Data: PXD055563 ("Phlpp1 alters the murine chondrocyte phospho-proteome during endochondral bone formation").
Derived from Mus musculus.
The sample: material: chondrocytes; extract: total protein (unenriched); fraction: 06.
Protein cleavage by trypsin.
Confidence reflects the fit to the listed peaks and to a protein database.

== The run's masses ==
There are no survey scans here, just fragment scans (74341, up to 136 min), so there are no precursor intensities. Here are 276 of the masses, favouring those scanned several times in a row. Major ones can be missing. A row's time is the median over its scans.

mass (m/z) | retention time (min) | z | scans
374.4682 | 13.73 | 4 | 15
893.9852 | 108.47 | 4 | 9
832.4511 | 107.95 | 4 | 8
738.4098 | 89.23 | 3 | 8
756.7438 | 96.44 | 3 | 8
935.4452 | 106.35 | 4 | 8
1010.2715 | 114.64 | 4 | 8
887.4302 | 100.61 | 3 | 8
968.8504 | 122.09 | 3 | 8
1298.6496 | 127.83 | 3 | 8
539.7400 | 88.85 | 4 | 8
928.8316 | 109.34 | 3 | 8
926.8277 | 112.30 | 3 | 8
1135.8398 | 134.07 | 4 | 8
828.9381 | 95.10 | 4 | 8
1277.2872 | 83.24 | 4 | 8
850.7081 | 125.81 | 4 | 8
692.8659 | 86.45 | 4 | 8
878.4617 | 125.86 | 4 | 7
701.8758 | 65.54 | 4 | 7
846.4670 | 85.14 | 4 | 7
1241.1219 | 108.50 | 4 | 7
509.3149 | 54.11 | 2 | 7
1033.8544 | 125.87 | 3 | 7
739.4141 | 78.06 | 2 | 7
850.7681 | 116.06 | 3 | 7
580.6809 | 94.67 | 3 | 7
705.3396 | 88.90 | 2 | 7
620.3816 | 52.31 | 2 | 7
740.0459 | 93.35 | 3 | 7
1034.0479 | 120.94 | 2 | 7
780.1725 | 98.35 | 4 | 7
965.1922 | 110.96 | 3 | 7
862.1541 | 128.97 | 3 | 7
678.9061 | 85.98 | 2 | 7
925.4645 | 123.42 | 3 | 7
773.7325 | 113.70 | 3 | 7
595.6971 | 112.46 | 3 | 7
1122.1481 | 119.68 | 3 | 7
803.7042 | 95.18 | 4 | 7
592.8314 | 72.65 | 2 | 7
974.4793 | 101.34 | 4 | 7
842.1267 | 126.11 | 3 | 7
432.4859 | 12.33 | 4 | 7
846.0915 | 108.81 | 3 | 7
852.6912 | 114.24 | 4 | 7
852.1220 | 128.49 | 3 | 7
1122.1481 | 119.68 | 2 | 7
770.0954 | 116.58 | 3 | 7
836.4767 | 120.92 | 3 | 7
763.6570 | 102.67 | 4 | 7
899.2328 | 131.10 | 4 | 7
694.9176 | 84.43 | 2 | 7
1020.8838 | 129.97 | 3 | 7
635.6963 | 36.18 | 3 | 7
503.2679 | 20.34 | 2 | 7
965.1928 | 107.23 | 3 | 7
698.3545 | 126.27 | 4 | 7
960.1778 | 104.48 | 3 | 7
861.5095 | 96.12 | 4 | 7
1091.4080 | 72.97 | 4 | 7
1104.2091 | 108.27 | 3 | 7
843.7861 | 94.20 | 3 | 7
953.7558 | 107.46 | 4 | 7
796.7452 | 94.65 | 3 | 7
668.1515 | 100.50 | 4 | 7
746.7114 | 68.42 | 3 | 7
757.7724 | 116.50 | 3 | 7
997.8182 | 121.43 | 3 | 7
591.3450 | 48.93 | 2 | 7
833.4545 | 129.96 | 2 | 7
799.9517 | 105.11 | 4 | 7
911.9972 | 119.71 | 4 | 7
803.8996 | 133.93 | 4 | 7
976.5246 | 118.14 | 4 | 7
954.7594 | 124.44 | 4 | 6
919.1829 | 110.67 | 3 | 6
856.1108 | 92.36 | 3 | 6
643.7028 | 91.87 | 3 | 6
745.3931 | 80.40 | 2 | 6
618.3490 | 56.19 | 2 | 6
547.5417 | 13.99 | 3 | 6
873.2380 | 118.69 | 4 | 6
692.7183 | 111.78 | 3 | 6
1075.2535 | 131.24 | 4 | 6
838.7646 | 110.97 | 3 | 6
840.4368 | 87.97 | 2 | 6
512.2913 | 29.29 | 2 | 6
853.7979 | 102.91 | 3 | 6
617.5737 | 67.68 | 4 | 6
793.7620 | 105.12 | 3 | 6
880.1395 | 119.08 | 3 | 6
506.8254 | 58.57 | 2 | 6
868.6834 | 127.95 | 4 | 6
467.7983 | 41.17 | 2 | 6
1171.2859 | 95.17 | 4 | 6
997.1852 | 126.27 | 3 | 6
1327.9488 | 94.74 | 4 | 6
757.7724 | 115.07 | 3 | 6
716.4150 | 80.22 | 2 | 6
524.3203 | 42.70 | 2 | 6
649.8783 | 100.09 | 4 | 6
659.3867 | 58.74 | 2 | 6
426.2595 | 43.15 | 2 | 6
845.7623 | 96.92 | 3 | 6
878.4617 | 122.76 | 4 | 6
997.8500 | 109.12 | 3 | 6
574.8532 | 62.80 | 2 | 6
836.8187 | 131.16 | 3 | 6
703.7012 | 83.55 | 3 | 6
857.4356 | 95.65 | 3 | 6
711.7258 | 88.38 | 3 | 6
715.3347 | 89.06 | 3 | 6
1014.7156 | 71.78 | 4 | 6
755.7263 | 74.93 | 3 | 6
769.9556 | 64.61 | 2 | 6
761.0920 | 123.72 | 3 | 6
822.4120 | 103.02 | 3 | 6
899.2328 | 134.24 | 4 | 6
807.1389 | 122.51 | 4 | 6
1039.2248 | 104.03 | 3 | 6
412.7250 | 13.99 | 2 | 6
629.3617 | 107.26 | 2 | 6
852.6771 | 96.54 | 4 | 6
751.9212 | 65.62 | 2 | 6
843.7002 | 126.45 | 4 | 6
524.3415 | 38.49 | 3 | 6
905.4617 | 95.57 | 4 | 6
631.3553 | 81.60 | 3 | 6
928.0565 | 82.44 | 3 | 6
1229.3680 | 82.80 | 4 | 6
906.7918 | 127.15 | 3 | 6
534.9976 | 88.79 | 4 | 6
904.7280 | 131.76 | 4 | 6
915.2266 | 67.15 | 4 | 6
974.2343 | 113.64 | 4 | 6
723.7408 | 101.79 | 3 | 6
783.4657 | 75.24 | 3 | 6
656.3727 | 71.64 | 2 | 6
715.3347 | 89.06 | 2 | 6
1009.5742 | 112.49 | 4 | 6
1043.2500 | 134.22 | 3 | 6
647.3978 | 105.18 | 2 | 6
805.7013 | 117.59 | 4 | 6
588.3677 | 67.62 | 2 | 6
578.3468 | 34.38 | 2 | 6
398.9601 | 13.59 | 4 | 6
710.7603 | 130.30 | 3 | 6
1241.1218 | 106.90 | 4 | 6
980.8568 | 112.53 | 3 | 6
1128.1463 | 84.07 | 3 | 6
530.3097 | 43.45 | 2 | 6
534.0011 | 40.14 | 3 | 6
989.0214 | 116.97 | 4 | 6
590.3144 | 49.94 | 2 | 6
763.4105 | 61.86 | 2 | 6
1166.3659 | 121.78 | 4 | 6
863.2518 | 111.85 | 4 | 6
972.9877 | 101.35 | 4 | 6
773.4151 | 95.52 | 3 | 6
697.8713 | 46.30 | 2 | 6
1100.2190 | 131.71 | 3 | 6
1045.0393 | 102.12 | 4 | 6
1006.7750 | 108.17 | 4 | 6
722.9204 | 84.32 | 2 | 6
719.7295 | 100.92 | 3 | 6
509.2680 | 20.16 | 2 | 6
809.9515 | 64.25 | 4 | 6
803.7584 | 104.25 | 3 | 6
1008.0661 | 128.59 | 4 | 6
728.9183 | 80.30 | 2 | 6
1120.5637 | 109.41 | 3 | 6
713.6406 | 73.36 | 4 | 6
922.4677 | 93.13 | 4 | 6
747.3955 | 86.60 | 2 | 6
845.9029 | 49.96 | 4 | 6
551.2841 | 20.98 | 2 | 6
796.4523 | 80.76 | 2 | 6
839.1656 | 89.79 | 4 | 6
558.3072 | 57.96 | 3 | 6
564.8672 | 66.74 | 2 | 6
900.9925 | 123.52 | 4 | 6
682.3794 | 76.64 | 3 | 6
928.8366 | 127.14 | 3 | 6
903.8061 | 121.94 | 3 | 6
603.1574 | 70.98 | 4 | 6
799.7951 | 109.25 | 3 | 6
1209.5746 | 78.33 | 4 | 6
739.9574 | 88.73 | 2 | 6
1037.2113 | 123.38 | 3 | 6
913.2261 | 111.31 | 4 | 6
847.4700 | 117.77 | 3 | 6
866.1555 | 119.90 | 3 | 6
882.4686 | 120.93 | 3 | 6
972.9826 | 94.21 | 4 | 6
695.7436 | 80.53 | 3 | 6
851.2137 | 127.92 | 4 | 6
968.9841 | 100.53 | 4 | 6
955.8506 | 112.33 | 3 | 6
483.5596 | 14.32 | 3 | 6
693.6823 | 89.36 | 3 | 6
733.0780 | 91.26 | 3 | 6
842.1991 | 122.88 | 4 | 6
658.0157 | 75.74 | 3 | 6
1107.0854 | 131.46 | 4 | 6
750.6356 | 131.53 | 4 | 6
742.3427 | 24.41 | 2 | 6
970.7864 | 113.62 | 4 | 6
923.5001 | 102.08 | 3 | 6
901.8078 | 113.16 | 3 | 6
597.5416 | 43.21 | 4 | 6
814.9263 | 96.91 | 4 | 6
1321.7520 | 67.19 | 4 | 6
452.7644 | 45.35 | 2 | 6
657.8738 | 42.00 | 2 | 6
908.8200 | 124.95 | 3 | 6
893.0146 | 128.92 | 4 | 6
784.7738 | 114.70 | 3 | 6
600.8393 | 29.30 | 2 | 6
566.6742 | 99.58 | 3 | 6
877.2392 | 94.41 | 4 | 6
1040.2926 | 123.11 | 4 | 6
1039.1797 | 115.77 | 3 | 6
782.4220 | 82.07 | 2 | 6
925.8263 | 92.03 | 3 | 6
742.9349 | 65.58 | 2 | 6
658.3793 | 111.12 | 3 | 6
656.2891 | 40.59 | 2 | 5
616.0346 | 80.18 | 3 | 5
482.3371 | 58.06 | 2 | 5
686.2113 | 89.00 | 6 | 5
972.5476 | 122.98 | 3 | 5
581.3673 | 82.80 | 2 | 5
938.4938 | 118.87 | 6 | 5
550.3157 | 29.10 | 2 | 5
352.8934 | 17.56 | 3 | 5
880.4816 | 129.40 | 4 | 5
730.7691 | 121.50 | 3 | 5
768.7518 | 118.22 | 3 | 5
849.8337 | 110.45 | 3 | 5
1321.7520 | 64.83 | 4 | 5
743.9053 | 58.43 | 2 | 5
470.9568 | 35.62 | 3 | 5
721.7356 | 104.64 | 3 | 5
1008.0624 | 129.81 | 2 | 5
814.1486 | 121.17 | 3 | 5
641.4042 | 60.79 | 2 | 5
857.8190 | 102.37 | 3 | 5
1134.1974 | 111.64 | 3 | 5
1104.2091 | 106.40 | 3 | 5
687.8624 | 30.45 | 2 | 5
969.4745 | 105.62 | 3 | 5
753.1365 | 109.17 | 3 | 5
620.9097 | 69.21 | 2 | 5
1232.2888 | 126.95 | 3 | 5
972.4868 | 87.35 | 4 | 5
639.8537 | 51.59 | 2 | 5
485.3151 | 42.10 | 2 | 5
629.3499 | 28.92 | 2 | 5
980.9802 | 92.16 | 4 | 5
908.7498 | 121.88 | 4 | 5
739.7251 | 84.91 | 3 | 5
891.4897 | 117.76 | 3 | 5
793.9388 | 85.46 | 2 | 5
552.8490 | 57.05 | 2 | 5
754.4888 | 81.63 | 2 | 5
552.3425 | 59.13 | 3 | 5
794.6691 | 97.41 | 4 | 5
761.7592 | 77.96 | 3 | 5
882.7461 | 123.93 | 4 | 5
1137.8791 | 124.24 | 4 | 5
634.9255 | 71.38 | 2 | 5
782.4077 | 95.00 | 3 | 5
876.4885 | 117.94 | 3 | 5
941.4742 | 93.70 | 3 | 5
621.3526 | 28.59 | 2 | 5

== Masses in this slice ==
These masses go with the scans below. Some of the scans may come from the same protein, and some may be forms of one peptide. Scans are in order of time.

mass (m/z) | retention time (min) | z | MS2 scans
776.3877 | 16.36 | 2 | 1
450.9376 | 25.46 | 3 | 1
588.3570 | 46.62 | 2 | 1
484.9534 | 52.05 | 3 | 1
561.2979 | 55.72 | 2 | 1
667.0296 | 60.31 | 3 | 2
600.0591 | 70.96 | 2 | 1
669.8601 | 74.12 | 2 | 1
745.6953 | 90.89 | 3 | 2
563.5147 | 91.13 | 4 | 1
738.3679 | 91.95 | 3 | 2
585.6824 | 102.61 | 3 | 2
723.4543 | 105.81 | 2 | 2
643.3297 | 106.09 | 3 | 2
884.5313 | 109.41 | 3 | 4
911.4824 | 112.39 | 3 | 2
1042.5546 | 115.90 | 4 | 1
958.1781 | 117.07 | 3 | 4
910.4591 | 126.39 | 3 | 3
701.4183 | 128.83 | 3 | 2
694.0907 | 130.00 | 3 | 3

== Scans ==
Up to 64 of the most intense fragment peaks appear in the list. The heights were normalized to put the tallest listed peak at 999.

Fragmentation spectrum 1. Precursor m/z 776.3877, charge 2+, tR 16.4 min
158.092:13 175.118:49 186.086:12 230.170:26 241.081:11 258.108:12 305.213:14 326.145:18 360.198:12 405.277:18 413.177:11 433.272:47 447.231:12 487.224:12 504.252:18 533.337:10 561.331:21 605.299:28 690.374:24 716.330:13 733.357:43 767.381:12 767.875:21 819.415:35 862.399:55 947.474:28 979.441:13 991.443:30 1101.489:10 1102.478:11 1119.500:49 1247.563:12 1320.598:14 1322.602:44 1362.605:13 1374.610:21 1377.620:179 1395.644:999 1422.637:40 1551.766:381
Fragment ions:
175.118	y1 +R
360.198	y3 +GQ
447.231	y4 +S
504.252	y5 +G
605.299	y6 +T
733.357	y7 +Q
862.399	y8 +E
991.443	y9 +E
1119.500	y10 +Q
433.272	b1 +(+304.21)-Q
561.331	b2 +Q
690.374	b3 +E
819.415	b4 +E
947.474	b5 +Q
158.092	y1-NH3
487.224	y5-NH3
716.330	y7-NH3
1101.489	y10-H2O
1102.478	y10-NH3
405.277	a1
533.337	a2
767.381	parent-H2O++
767.875	parent-NH3++
1551.766	parent
305.213	whole tag
Best match: (+304.21)-QQEEQTGSGQR
How sure: 99%

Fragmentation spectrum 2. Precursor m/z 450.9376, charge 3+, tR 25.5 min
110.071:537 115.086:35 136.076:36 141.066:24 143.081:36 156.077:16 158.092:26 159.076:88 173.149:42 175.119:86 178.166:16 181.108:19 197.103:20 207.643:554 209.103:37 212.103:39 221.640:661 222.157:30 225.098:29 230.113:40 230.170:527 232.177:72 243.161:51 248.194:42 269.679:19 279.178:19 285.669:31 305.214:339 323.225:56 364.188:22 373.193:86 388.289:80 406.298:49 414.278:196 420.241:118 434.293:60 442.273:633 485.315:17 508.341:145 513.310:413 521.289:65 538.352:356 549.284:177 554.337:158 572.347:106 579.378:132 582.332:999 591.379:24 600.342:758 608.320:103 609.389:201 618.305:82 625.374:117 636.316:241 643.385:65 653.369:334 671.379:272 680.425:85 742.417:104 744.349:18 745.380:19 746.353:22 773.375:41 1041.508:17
Fragment ions:
538.352	y2 +SK(+304.21)
269.679	y2++
609.389	y3 +A
680.425	y4 +A
442.273	b1 +(+304.21)-H
221.640	b1++
513.310	b2 +A
600.342	b3 +S
671.379	b4 +A
742.417	b5 +A
434.293	y1-NH3
591.379	y3-H2O
582.332	b3-H2O
653.369	b4-H2O
414.278	a1
485.315	a2
572.347	a3
643.385	a4
115.086	int(AA-CO)
141.066	int(AS-H2O)
143.081	int(AA)
159.076	int(AS)
212.103	int(ASA-H2O)
230.113	int(ASA)
110.071	immonium H
305.214	whole tag
Best match: (+304.21)-HASAAASK(+304.21)
How sure: 99%

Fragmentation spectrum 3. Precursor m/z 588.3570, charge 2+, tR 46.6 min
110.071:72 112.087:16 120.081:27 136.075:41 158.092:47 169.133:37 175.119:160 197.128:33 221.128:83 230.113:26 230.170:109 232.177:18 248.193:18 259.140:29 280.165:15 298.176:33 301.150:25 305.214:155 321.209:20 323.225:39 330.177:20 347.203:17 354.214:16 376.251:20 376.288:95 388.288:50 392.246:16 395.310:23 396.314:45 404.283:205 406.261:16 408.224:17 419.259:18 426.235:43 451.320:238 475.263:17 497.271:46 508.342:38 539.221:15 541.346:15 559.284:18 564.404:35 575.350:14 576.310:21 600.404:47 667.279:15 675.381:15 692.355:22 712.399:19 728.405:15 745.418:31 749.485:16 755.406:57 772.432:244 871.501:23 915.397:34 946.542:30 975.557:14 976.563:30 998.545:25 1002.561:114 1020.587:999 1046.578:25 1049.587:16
Fragment ions:
175.119	y1 +R
347.203	y3 +AT
475.263	y4 +Q
576.310	y5 +T
675.381	y6 +V
772.432	y7 +P
404.283	b1 +(+304.21)-V
600.404	b3 +PV
158.092	y1-NH3
259.140	y2-NH3
330.177	y3-NH3
559.284	y5-NH3
755.406	y7-NH3
376.288	a1
280.165	int(PVT-H2O)
298.176	int(PVT)
301.150	int(TQA)
426.235	int(PVTQ)
497.271	int(PVTQA)
112.087	immonium R-NH3
305.214	whole tag
Best match: (+304.21)-VPVTQATR
How sure: 99%

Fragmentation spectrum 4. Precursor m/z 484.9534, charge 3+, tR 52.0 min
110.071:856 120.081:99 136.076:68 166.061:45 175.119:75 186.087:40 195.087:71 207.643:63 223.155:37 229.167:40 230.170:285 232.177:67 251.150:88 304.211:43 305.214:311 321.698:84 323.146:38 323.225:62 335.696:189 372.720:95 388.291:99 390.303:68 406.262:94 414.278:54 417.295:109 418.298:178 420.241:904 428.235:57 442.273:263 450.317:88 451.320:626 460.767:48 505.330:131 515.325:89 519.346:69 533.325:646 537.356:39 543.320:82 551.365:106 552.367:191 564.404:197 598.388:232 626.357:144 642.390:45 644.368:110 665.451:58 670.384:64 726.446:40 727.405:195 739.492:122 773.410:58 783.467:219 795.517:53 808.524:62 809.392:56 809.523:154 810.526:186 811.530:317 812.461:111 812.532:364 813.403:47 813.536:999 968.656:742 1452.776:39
Fragment ions:
451.320	y1 +K(+304.21)
598.388	y2 +F
726.446	y3 +Q
783.467	y4 +G
460.767	y5++ +H
420.241	b1 +(+304.21)-D
533.325	b2 +I
670.384	b3 +H
335.696	b3++
727.405	b4 +G
428.235	b5++ +Q
505.330	a2
642.390	a3
323.146	int(HGQ)
110.071	immonium H
120.081	immonium F
305.214	whole tag
Best match: (+304.21)-DIHGQFK(+304.21)
How sure: 99%

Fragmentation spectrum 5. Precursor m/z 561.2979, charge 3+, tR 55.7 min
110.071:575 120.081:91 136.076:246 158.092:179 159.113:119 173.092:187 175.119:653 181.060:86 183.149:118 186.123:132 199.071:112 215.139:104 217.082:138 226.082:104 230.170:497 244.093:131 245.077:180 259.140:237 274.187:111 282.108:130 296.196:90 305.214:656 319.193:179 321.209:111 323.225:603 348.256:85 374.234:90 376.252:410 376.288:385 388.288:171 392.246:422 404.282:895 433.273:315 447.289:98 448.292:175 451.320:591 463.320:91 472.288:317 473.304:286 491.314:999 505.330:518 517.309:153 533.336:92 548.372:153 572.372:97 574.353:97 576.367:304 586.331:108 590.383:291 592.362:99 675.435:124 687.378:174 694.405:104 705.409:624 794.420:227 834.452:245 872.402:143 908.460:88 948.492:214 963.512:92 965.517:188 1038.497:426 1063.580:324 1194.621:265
Fragment ions:
175.119	y1 +R
472.288	y4 +PIS
586.331	y5 +N
687.378	y6 +T
392.246	b1 +(+304.21)-S
505.330	b2 +L
592.362	b3 +S
794.420	b5 +SD
158.092	y1-NH3
574.353	b3-H2O
305.214	whole tag
Best match: (+304.21)-SLSSDEATNPISR via the M+1 peak
How sure: 99%

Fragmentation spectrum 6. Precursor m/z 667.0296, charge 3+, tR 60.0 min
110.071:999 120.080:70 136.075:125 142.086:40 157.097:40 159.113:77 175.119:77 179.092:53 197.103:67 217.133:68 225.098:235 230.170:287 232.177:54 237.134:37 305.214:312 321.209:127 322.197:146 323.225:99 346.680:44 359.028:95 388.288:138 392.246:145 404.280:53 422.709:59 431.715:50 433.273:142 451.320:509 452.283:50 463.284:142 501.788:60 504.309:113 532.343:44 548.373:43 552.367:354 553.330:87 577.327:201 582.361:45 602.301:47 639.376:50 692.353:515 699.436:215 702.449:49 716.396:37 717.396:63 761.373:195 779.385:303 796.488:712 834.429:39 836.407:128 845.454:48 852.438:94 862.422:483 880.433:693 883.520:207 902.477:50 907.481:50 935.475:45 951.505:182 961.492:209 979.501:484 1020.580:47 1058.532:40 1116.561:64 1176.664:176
Fragment ions:
451.320	y1 +K(+304.21)
552.367	y2 +T
699.436	y3 +F
796.488	y4 +P
883.520	y5 +S
1020.580	y6 +H
392.246	b1 +(+304.21)-S
463.284	b2 +A
577.327	b3 +N
692.353	b4 +D
779.385	b5 +S
880.433	b6 +T
979.501	b7 +V
1116.561	b8 +H
602.301	b9++ +S
501.788	y6-H2O++
761.373	b5-H2O
862.422	b6-H2O
961.492	b7-H2O
852.438	a6
951.505	a7
197.103	int(HS-CO)
225.098	int(HS)
237.134	int(VH)
110.071	immonium H
120.080	immonium F
305.214	whole tag
Best match: (+304.21)-SANDSTVHSPFTK(+304.21)
How sure: 99%

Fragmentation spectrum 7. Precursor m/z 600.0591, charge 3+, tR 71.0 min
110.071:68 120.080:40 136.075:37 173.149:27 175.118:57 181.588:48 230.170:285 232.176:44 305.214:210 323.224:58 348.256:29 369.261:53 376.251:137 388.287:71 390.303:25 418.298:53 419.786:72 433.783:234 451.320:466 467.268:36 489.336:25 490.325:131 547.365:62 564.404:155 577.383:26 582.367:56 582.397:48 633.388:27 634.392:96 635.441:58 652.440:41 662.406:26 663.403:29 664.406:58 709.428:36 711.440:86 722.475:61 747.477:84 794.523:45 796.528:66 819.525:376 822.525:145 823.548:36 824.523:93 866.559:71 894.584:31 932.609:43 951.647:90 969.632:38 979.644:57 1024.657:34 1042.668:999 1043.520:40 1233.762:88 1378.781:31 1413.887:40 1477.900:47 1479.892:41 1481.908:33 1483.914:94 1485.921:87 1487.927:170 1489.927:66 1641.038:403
Fragment ions:
451.320	y1 +K(+304.21)
564.404	y2 +L
635.441	y3 +A
722.475	y4 +S
819.525	y5 +P
932.609	y6 +L
369.261	b1++ +(+304.21)-K(+304.21)
866.559	b2 +E
433.783	b2++
979.644	b3 +L
490.325	b3++
582.367	b5++ +PS
951.647	a3
305.214	whole tag
Best match: (+304.21)-K(+304.21)ELPSALK(+304.21)
How sure: 99%

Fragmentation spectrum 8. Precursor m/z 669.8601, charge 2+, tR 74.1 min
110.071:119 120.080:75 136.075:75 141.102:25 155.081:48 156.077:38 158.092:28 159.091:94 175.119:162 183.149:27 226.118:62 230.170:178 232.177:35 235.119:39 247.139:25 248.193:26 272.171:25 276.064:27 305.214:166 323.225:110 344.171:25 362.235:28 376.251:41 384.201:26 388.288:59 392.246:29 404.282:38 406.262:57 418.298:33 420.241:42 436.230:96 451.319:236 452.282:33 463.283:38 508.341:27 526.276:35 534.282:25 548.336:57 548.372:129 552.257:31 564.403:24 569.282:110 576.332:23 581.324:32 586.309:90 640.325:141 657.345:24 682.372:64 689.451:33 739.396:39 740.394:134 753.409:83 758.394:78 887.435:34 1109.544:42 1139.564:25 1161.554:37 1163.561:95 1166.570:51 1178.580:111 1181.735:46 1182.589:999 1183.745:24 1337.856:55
Fragment ions:
175.119	y1 +R
586.309	y5
657.345	y6 +A
758.394	y7 +T
887.435	y8 +E
452.282	b1 +(+304.21)-F
581.324	b2 +E
682.372	b3 +T
753.409	b4 +A
158.092	y1-NH3
344.171	y2-NH3
569.282	y5-NH3
640.325	y6-NH3
226.118	int(APG)
120.080	immonium F
159.091	immonium W
305.214	whole tag
Best match: (+304.21)-FETAPGAWR
How sure: 99%

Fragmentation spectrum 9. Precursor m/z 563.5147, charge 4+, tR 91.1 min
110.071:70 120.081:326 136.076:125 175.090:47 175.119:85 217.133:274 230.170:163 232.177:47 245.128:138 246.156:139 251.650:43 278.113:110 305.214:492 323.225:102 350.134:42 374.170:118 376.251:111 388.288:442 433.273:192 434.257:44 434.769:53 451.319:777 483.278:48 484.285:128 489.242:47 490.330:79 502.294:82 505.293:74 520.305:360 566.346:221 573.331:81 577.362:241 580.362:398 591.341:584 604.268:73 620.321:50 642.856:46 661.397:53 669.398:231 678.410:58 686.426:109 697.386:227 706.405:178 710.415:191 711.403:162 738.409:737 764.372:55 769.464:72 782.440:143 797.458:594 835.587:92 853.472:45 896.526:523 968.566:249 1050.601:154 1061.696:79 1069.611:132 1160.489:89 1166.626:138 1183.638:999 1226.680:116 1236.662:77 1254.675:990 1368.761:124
Fragment ions:
175.119	y1 +R
246.156	y2 +A
489.242	y4 +QD
604.268	y5 +D
1160.489	y9
376.251	b1 +(+304.21)-A
505.293	b2 +E
620.321	b3 +D
764.372	b5 +GS
136.076	immonium Y
305.214	whole tag
Best match: (+304.21)-AEDGSVIDYELIDQDAR with a calcium ion in place of two protons (+37.947 Da); the site is not settled
How sure: 40%

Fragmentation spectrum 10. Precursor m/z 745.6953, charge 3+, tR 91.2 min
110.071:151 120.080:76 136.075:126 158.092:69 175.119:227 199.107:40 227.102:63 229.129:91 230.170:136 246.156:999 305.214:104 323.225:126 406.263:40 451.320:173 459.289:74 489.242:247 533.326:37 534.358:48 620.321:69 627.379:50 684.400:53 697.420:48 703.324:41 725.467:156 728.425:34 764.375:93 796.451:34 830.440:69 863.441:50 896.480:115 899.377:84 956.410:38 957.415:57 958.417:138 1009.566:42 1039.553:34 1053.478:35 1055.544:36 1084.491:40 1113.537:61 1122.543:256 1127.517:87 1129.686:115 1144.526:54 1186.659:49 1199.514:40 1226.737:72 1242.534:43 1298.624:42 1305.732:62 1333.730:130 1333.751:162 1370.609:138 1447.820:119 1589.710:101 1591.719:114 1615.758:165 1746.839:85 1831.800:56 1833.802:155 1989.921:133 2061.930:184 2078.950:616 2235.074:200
Fragment ions:
175.119	y1 +R
246.156	y2 +A
489.242	y4 +QD
830.440	y7 +LID
1122.543	y9 +YE
1615.758	y14
620.321	b3 +(+304.21)-AED
764.375	b5 +GS
863.441	b6 +V
1113.537	b8 +ID(+21.98)
1746.839	b13
1989.921	b15 +QD
158.092	y1-NH3
229.129	y2-NH3
1242.534	y10-NH3
2235.074	parent
136.075	immonium Y
305.214	whole tag
Best match: (+304.21)-AEDGSVIDYELIDQDAR, carrying a sodium ion in place of a proton (+21.982 Da) at an undetermined site
How sure: 90%

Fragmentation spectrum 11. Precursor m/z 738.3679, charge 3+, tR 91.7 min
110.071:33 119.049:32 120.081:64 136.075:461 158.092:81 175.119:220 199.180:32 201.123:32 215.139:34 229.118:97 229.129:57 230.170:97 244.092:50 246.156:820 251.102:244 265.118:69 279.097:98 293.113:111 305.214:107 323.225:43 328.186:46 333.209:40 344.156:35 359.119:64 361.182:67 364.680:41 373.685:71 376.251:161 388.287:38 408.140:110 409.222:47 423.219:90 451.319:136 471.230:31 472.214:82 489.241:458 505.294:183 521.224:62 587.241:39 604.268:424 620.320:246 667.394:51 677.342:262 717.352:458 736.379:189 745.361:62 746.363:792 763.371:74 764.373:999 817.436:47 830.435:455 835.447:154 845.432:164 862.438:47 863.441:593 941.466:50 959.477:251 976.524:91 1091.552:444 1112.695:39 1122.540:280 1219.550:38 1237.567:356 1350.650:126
Compared with scan 10, the neutral mass is about 21.98 Da lighter. Recurring here: that scan's b3, b5, b6, y1, y2, y4, y7 and y9. Shifted by that mass: that scan's b8 to 1091.552.
Fragment ions:
175.119	y1 +R
246.156	y2 +A
361.182	y3 +D
489.241	y4 +Q
604.268	y5 +D
717.352	y6 +I
830.435	y7 +L
959.477	y8 +E
1122.540	y9 +Y
1237.567	y10 +D
1350.650	y11 +I
376.251	b1 +(+304.21)-A
505.294	b2 +E
620.320	b3 +D
677.342	b4 +G
764.373	b5 +S
863.441	b6 +V
976.524	b7 +I
1091.552	b8 +D
158.092	y1-NH3
229.129	y2-NH3
344.156	y3-NH3
471.230	y4-H2O
472.214	y4-NH3
587.241	y5-NH3
941.466	y8-H2O
1219.550	y10-H2O
746.363	b5-H2O
845.432	b6-H2O
736.379	a5
835.447	a6
201.123	int(ID-CO)
229.118	int(ID)
244.092	int(DQ)
251.102	int(DY-CO)
265.118	int(YE-CO)
279.097	int(DY)
293.113	int(YE)
328.186	int(VID)
359.119	int(DQD)
408.140	int(DYE)
521.224	int(IDYE)
136.075	immonium Y
305.214	whole tag
Best match: (+304.21)-AEDGSVIDYELIDQDAR
How sure: 99%

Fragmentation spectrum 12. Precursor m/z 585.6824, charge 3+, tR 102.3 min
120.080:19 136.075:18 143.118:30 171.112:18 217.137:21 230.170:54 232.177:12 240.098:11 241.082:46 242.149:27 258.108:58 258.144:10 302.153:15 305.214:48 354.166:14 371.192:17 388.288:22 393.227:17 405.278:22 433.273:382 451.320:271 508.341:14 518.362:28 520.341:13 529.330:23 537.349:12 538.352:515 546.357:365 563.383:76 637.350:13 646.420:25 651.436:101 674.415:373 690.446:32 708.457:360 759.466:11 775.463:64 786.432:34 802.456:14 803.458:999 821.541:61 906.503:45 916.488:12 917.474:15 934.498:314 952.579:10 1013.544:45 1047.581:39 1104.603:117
Fragment ions:
451.320	y1 +K(+304.21)
538.352	y2 +S
651.436	y3 +L
708.457	y4 +G
821.541	y5 +L
952.579	y6 +M
433.273	b1 +(+304.21)-Q
546.357	b2 +L
674.415	b3 +Q
803.458	b4 +E
934.498	b5 +M
1047.581	b6 +L
1104.603	b7 +G
520.341	y2-H2O
690.446	y4-H2O
529.330	b2-NH3
786.432	b4-NH3
916.488	b5-H2O
917.474	b5-NH3
405.278	a1
518.362	a2
646.420	a3
775.463	a4
906.503	a5
143.118	int(LG-CO)
171.112	int(LG)
240.098	int(QE-H2O)
242.149	int(LQ)
258.108	int(QE)
258.144	int(GLS)
302.153	int(MLG)
371.192	int(LQE)
305.214	whole tag
Best match: (+304.21)-QLQEMLGLSK(+304.21)
How sure: 99%

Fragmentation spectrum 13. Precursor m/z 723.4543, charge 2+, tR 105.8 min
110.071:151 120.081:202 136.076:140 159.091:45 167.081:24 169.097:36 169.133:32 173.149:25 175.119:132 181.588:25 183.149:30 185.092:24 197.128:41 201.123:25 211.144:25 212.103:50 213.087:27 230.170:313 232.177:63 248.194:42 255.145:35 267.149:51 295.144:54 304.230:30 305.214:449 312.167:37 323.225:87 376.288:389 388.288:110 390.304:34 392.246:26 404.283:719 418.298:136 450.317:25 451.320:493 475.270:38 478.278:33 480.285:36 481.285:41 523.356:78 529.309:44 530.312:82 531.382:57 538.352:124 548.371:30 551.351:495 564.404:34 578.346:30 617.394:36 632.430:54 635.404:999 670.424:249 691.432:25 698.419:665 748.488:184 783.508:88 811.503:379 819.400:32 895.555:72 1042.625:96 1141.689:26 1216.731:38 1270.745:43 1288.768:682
Fragment ions:
451.320	y1 +K(+304.21)
538.352	y2 +S
635.404	y3 +P
748.488	y4 +L
895.555	y5 +F
1042.625	y6 +F
404.283	b1 +(+304.21)-V
551.351	b2 +F
698.419	b3 +F
811.503	b4 +L
617.394	y3-H2O
376.288	a1
523.356	a2
670.424	a3
783.508	a4
167.081	int(PS-H2O)
183.149	int(LP-CO)
185.092	int(PS)
211.144	int(LP)
267.149	int(FF-CO)
295.144	int(FF)
120.081	immonium F
305.214	whole tag
Best match: (+304.21)-VFFLPSK(+304.21)
How sure: 99%

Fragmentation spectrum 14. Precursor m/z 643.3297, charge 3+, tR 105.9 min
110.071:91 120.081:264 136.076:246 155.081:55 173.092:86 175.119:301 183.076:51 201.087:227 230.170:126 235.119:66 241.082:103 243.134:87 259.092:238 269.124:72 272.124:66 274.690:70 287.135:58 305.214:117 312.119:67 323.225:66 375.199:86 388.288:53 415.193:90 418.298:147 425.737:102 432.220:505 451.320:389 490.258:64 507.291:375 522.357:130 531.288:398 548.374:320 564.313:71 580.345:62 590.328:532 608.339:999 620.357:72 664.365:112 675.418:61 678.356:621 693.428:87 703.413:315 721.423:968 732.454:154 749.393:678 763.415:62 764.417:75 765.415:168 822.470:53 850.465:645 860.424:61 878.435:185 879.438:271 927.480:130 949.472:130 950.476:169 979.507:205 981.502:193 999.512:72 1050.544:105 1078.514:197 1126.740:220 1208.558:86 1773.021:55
Fragment ions:
175.119	y1 +R
375.199	y3 +AE
432.220	y4 +G
531.288	y5 +V
678.356	y6 +F
749.393	y7 +A
878.435	y8 +E
949.472	y9 +A
1078.514	y10 +E
507.291	b2 +(+304.21)-AM
608.339	b3 +T
721.423	b4 +L
850.465	b5 +E
979.507	b6 +E
1050.544	b7 +A
287.135	y2-NH3
415.193	y4-NH3
860.424	y8-H2O
590.328	b3-H2O
703.413	b4-H2O
580.345	a3
693.428	a4
822.470	a5
173.092	int(EA-CO)
183.076	int(EA-H2O)
201.087	int(EA)
241.082	int(EE-H2O)
243.134	int(LE)
259.092	int(EE)
272.124	int(AEA)
120.081	immonium F
305.214	whole tag
Best match: (+304.21)-AMTLEEAEAFVGAER
How sure: 99%

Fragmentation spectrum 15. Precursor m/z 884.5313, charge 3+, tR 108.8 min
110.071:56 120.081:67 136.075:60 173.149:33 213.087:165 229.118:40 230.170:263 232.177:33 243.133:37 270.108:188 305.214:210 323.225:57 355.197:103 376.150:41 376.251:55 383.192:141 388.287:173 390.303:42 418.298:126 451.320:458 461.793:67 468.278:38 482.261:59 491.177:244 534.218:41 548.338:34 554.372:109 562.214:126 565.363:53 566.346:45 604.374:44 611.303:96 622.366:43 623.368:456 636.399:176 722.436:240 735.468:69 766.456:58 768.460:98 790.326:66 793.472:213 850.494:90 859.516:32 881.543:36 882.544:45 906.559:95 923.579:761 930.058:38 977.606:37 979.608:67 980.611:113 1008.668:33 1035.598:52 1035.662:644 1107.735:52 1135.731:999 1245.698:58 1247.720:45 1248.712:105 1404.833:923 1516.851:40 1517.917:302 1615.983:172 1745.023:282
Fragment ions:
451.320	y1 +K(+304.21)
566.346	y2 +D
623.368	y3 +G
722.436	y4 +V
793.472	y5 +A
906.559	y6 +I
1035.598	y7 +E
1516.851	y12
376.251	b1 +(+304.21)-A
923.579	b3 +K(+304.21)D
1135.731	b5 +IV
1404.833	b8 +PGD
1517.917	b9 +I
930.058	b12++ +VEI
548.338	y2-H2O
636.399	b7-H2O++
1107.735	a5
229.118	int(DI)
243.133	int(EI)
270.108	int(PGD)
383.192	int(PGDI)
482.261	int(PGDIV)
611.303	int(PGDIVE)
305.214	whole tag
Best match: (+304.21)-AK(+304.21)DIVPGDIVEIAVGDK(+304.21)
How sure: 99%

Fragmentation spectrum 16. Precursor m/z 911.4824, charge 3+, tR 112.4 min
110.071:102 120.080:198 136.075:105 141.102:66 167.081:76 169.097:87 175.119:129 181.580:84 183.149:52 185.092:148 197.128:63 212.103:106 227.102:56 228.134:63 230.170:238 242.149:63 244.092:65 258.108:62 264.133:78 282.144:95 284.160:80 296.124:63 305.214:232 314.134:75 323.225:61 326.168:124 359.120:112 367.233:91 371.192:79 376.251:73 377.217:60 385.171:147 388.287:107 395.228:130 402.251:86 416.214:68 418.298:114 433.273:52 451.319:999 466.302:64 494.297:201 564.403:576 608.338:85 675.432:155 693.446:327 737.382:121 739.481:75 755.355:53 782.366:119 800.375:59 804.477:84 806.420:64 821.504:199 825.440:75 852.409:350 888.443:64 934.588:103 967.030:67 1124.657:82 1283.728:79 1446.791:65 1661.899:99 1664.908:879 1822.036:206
Fragment ions:
451.319	y1 +K(+304.21)
564.403	y2 +L
693.446	y3 +E
821.504	y4 +Q
934.588	y5 +L
967.030	y14++
416.214	b4
800.375	b8
675.432	y3-H2O
804.477	y4-NH3
402.251	y4-H2O++
284.160	b3-H2O
782.366	b8-H2O
264.133	int(PPS-H2O)
282.144	int(PPS)
296.124	int(PSE-H2O)
314.134	int(PSE)
359.120	int(NED)
371.192	int(LQE)
385.171	int(PSEA)
395.228	int(PPSI)
494.297	int(PPSIV)
608.338	int(PPSIVN)
120.080	immonium F
305.214	whole tag
Best match: TSINPSEAPPSIVNEDFLQELK(+304.21)
How sure: 90%

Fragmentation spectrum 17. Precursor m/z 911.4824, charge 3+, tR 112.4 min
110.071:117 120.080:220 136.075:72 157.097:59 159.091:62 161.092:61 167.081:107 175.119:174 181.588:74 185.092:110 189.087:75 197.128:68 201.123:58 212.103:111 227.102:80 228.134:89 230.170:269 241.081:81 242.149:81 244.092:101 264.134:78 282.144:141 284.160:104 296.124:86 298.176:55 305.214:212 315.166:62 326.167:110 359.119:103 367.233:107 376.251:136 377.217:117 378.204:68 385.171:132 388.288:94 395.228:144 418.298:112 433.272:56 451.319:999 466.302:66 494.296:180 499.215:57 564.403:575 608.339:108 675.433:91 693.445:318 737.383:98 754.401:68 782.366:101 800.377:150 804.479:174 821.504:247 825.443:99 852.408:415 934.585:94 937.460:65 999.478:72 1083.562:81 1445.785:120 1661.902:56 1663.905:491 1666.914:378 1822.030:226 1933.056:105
Same precursor as scan 16 and at about the same time. Shared peaks include scan 16's b8, y1, y2, y3, y4 and y5.
Fragment ions:
451.319	y1 +K(+304.21)
564.403	y2 +L
693.445	y3 +E
821.504	y4 +Q
934.585	y5 +L
1933.056	y14
189.087	b2 +TS
800.377	b8
675.433	y3-H2O
804.479	y4-NH3
284.160	b3-H2O
782.366	b8-H2O
161.092	a2
264.134	int(PPS-H2O)
282.144	int(PPS)
298.176	int(PSI)
315.166	int(SIN)
359.119	int(NED)
385.171	int(PSEA)
395.228	int(PPSI)
494.296	int(PPSIV)
608.339	int(PPSIVN)
120.080	immonium F
305.214	whole tag
Best match: TSINPSEAPPSIVNEDFLQELK(+304.21)
How sure: 90%

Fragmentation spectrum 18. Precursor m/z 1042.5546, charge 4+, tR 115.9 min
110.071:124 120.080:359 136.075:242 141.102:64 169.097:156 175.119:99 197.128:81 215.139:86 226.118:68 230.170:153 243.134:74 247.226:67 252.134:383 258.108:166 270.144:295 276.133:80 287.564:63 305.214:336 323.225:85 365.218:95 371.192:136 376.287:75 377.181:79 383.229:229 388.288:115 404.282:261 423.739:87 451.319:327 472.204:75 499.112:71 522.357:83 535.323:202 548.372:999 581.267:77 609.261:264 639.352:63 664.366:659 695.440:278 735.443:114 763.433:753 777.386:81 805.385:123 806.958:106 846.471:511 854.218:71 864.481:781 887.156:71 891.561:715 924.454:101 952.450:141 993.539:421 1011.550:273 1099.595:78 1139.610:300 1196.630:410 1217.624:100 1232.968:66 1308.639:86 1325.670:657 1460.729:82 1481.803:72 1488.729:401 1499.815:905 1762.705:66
Fragment ions:
451.319	y1 +K(+304.21)
548.372	y2 +P
695.440	y3 +F
891.561	y5 +PV
1499.815	y11
806.958	y12++ +I
1099.595	y18++
404.282	b1 +(+304.21)-V
535.323	b2 +M
664.366	b3 +E
763.433	b4 +V
864.481	b5 +T
1011.550	b6 +F
1139.610	b7 +Q
1196.630	b8 +G
1325.670	b9 +E
1488.729	b10 +Y
1481.803	y11-H2O
846.471	b5-H2O
993.539	b6-H2O
1308.639	b9-NH3
376.287	a1
735.443	a4
141.102	int(PA-CO)
169.097	int(PA)
197.128	int(PV)
215.139	int(TL)
243.134	int(EI)
252.134	int(PAT-H2O)
258.108	int(GAE)
270.144	int(PAT)
276.133	int(FQ)
371.192	int(GAEI)
377.181	int(TFQ)
383.229	int(PATL)
472.204	int(PSGTE)
609.261	int(PSGTEH)
110.071	immonium H
120.080	immonium F
136.075	immonium Y
305.214	whole tag
Best match: (+304.21)-VMEVTFQGEYPATLVSQGAEIIPSGTEHPVFPK(+304.21)
How sure: 99%

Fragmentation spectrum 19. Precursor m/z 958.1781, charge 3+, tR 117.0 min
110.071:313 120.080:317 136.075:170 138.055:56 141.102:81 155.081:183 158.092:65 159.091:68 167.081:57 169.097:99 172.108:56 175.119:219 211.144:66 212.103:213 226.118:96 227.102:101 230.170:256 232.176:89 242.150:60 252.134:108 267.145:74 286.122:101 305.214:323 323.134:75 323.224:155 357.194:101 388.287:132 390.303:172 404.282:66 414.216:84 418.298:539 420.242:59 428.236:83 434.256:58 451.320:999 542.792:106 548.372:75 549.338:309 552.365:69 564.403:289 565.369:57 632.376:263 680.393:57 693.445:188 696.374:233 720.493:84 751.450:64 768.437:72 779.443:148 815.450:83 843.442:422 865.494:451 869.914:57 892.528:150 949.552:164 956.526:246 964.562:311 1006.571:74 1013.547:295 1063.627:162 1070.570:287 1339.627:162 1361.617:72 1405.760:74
Fragment ions:
451.320	y1 +K(+304.21)
564.403	y2 +L
693.445	y3 +E
865.494	y5 +GD
964.562	y6 +V
1063.627	y7 +V
1405.760	y11
418.298	b1 +(+304.21)-I
549.338	b2 +M
696.374	b3 +M(+15.99)
843.442	b4 +F
956.526	b5 +I
1013.547	b6 +G
1070.570	b7 +G
632.376	b3-CH4SO
779.443	b4-CH4SO
892.528	b5-CH4SO
949.552	b6-CH4SO
1006.571	b7-CH4SO
390.303	a1
815.450	a4
141.102	int(PA-CO)
155.081	int(GP)
169.097	int(PA)
212.103	int(GGP)
226.118	int(GPA)
286.122	int(PGM)
120.080	immonium F
305.214	whole tag
Best match: (+304.21)-IMM(+15.99)FIGGPATQGPGMVVGDELK(+304.21)
How sure: 95%

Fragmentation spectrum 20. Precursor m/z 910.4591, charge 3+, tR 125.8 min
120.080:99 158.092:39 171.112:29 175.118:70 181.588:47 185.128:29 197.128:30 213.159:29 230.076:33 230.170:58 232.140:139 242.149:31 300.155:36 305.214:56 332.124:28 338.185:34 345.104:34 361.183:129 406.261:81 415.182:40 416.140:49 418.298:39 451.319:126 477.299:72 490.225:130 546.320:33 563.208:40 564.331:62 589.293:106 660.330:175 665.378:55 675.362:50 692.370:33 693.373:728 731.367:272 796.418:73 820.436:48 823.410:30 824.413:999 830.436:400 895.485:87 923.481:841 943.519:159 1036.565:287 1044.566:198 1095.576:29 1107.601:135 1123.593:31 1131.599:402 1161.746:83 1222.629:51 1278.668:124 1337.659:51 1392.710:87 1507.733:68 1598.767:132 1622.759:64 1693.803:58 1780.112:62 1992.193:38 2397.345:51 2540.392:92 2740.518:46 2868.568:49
Fragment ions:
175.118	y1 +R
232.140	y2 +G
361.183	y3 +E
490.225	y4 +E
589.293	y5 +V
660.330	y6 +A
731.367	y7 +A
830.436	y8 +V
943.519	y9 +I
1044.566	y10 +T
1131.599	y11 +S
1278.668	y12 +F
1392.710	y13 +N
1507.733	y14 +D
1622.759	y15 +D
1693.803	y16 +A
406.261	b1 +(+304.21)-T
477.299	b2 +A
564.331	b3 +S
693.373	b4 +E
824.413	b5 +M
923.481	b6 +V
1036.565	b7 +L
1107.601	b8 +A
1222.629	b9 +D
1337.659	b10 +D
1598.767	b12 +NF
158.092	y1-NH3
546.320	b3-H2O
675.362	b4-H2O
665.378	a4
796.418	a5
895.485	a6
171.112	int(VA)
185.128	int(LA)
213.159	int(VL)
230.076	int(DN)
242.149	int(VAA)
300.155	int(LAD)
345.104	int(DDN)
415.182	int(LADD)
416.140	int(ADDN)
120.080	immonium F
305.214	whole tag
Best match: (+304.21)-TASEMVLADDNFSTIVAAVEEGR
How sure: 99%

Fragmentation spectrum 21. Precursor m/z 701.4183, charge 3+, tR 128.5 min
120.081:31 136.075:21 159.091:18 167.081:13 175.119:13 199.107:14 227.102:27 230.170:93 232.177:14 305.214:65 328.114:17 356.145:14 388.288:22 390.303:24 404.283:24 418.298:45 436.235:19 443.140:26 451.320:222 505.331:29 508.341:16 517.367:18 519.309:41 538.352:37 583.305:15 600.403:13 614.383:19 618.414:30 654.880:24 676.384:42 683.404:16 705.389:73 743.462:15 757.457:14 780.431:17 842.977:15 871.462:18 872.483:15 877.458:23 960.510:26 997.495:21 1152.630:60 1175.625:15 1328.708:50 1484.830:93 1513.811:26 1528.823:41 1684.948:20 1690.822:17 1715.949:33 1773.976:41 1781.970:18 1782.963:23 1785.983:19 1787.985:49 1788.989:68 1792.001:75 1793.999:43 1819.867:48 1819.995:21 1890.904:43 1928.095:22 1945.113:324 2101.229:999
Fragment ions:
451.320	y1 +K(+304.21)
1175.625	y7
1484.830	y10 +PVI
1684.948	y12 +SL
842.977	y12++
418.298	b1 +(+304.21)-I
505.331	b2 +S
618.414	b3 +L
600.403	b3-H2O
390.303	a1
305.214	whole tag
Best match: (+304.21)-ISLPVILMDETLK(+304.21) and a sodium ion in place of a proton (+21.982 Da), position not fixed by the fragments
How sure: 40%

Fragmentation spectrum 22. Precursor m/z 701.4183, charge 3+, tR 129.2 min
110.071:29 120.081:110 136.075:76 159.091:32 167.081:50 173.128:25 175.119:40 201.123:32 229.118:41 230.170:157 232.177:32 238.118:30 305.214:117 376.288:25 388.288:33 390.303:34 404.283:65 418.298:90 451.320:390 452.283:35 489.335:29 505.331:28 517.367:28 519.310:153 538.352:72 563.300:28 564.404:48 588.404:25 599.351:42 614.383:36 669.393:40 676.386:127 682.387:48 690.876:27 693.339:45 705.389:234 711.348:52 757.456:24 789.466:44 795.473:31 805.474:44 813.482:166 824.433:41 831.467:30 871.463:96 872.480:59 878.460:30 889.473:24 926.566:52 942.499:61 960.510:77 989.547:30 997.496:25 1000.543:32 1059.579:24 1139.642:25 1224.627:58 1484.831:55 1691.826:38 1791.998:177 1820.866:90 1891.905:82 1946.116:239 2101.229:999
Fragment ions:
451.320	y1 +K(+304.21)
564.404	y2 +L
1484.831	y10
418.298	b1 +(+304.21)-I
505.331	b2 +S
390.303	a1
305.214	whole tag
Best match: (+304.21)-ISLPVILMDETLK(+304.21) with a sodium ion in place of a proton (+21.982 Da) (unlocalised)
How sure: 40%

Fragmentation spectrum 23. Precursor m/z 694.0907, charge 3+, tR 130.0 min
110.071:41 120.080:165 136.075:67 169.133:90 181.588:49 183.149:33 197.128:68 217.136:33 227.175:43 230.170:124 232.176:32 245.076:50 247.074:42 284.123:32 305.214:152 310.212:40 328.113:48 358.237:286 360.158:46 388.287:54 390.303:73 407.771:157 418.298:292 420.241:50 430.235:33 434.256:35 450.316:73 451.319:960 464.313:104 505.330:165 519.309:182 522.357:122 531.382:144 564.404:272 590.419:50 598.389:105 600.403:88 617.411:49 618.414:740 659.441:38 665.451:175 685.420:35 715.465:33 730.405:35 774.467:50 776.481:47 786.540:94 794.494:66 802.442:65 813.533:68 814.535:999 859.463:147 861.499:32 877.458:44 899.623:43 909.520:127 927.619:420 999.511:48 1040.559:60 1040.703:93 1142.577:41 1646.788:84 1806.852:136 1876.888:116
Fragment ions:
451.319	y1 +K(+304.21)
564.404	y2 +L
665.451	y3 +T
794.494	y4 +E
909.520	y5 +D
1040.559	y6 +M
418.298	b1 +(+304.21)-I
505.330	b2 +S
618.414	b3 +L
715.465	b4 +P
814.535	b5 +V
927.619	b6 +I
1040.703	b7 +L
776.481	y4-H2O
600.403	b3-H2O
390.303	a1
590.419	a3
786.540	a5
899.623	a6
169.133	int(PV-CO)
197.128	int(PV)
227.175	int(IL)
245.076	int(DE)
247.074	int(MD)
310.212	int(LPV)
360.158	int(LMD)
305.214	whole tag
Best match: (+304.21)-ISLPVILMDETLK(+304.21)
How sure: 99%

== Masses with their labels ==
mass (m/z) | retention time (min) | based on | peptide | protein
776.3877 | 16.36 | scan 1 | (+304.21)-QQEEQTGSGQR | a variant or close relative of Ubap2l
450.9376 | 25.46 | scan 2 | (+304.21)-HASAAASK(+304.21) | Nufip2
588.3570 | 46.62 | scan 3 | (+304.21)-VPVTQATR | Sec23a
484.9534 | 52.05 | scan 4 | (+304.21)-DIHGQFK(+304.21) | Sec23a
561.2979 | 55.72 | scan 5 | (+304.21)-SLSSDEATNPISR via the M+1 peak | Nufip2
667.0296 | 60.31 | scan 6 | (+304.21)-SANDSTVHSPFTK(+304.21) | Ubap2l
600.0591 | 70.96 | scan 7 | (+304.21)-K(+304.21)ELPSALK(+304.21) | Anxa2
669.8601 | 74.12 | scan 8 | (+304.21)-FETAPGAWR | Ubap2l
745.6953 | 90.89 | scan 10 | (+304.21)-AEDGSVIDYELIDQDAR with a sodium ion in place of a proton (+21.982 Da) (unlocalised) | Anxa2
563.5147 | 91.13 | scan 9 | (+304.21)-AEDGSVIDYELIDQDAR and a calcium ion in place of two protons (+37.947 Da), position not fixed by the fragments (only a guess) | Anxa2, if the peptide is right
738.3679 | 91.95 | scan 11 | (+304.21)-AEDGSVIDYELIDQDAR | Anxa2
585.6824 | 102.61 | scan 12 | (+304.21)-QLQEMLGLSK(+304.21) | Sec23a
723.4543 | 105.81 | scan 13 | (+304.21)-VFFLPSK(+304.21) | Plxnb2
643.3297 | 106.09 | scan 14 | (+304.21)-AMTLEEAEAFVGAER | Plxnb2
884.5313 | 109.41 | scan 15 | (+304.21)-AK(+304.21)DIVPGDIVEIAVGDK(+304.21) | Atp2a2
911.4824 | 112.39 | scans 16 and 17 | TSINPSEAPPSIVNEDFLQELK(+304.21) | Agps
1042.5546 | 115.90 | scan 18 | (+304.21)-VMEVTFQGEYPATLVSQGAEIIPSGTEHPVFPK(+304.21) | Nufip2
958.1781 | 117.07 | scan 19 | (+304.21)-IMM(+15.99)FIGGPATQGPGMVVGDELK(+304.21) | Sec23a
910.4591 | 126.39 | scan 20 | (+304.21)-TASEMVLADDNFSTIVAAVEEGR | Atp2a2 (or a close relative)
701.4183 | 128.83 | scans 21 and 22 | (+304.21)-ISLPVILMDETLK(+304.21), carrying a sodium ion in place of a proton (+21.982 Da) at an undetermined site (only a guess) | Atp2a2, if the peptide is right
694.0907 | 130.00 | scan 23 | (+304.21)-ISLPVILMDETLK(+304.21) | Atp2a2

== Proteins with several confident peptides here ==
- Scans 1, 6 and 8: 3 peptides of Ubiquitin-associated protein 2-like (Ubap2l, Q80X50) or of its close relatives.
- Scans 2, 5 and 18: 3 peptides of FMR1-interacting protein NUFIP2 (Nufip2, Q5F2E7). These scans cover residues 111-123, 323-330 and 529-561 of its 692 residues.
- Scans 3, 4, 12 and 19: 4 peptides of Protein transport protein Sec23A (Sec23a, Q01405). These scans cover residues 199-216, 286-307 and 393-399 of its 765 residues.
- Scans 7, 10 and 11: 2 peptides of Annexin A2 (Anxa2, P07356). These scans cover residues 81-88 and 180-196 of its 339 residues. Scan 9 may belong here too.
- Scans 13 and 14: 2 peptides of Plexin-B2 (Plxnb2, B2RXS4). These scans cover residues 1126-1140 and 1288-1294 of its 1842 residues.
- Scans 15, 20 and 23: 3 peptides of Sarcoplasmic/endoplasmic reticulum calcium ATPase 2 (Atp2a2, O55143). These scans cover residues 142-158, 728-750 and 972-984 of its 1044 residues. 1 of the peptides could also come from a close relative. Scans 21 and 22 may belong here too.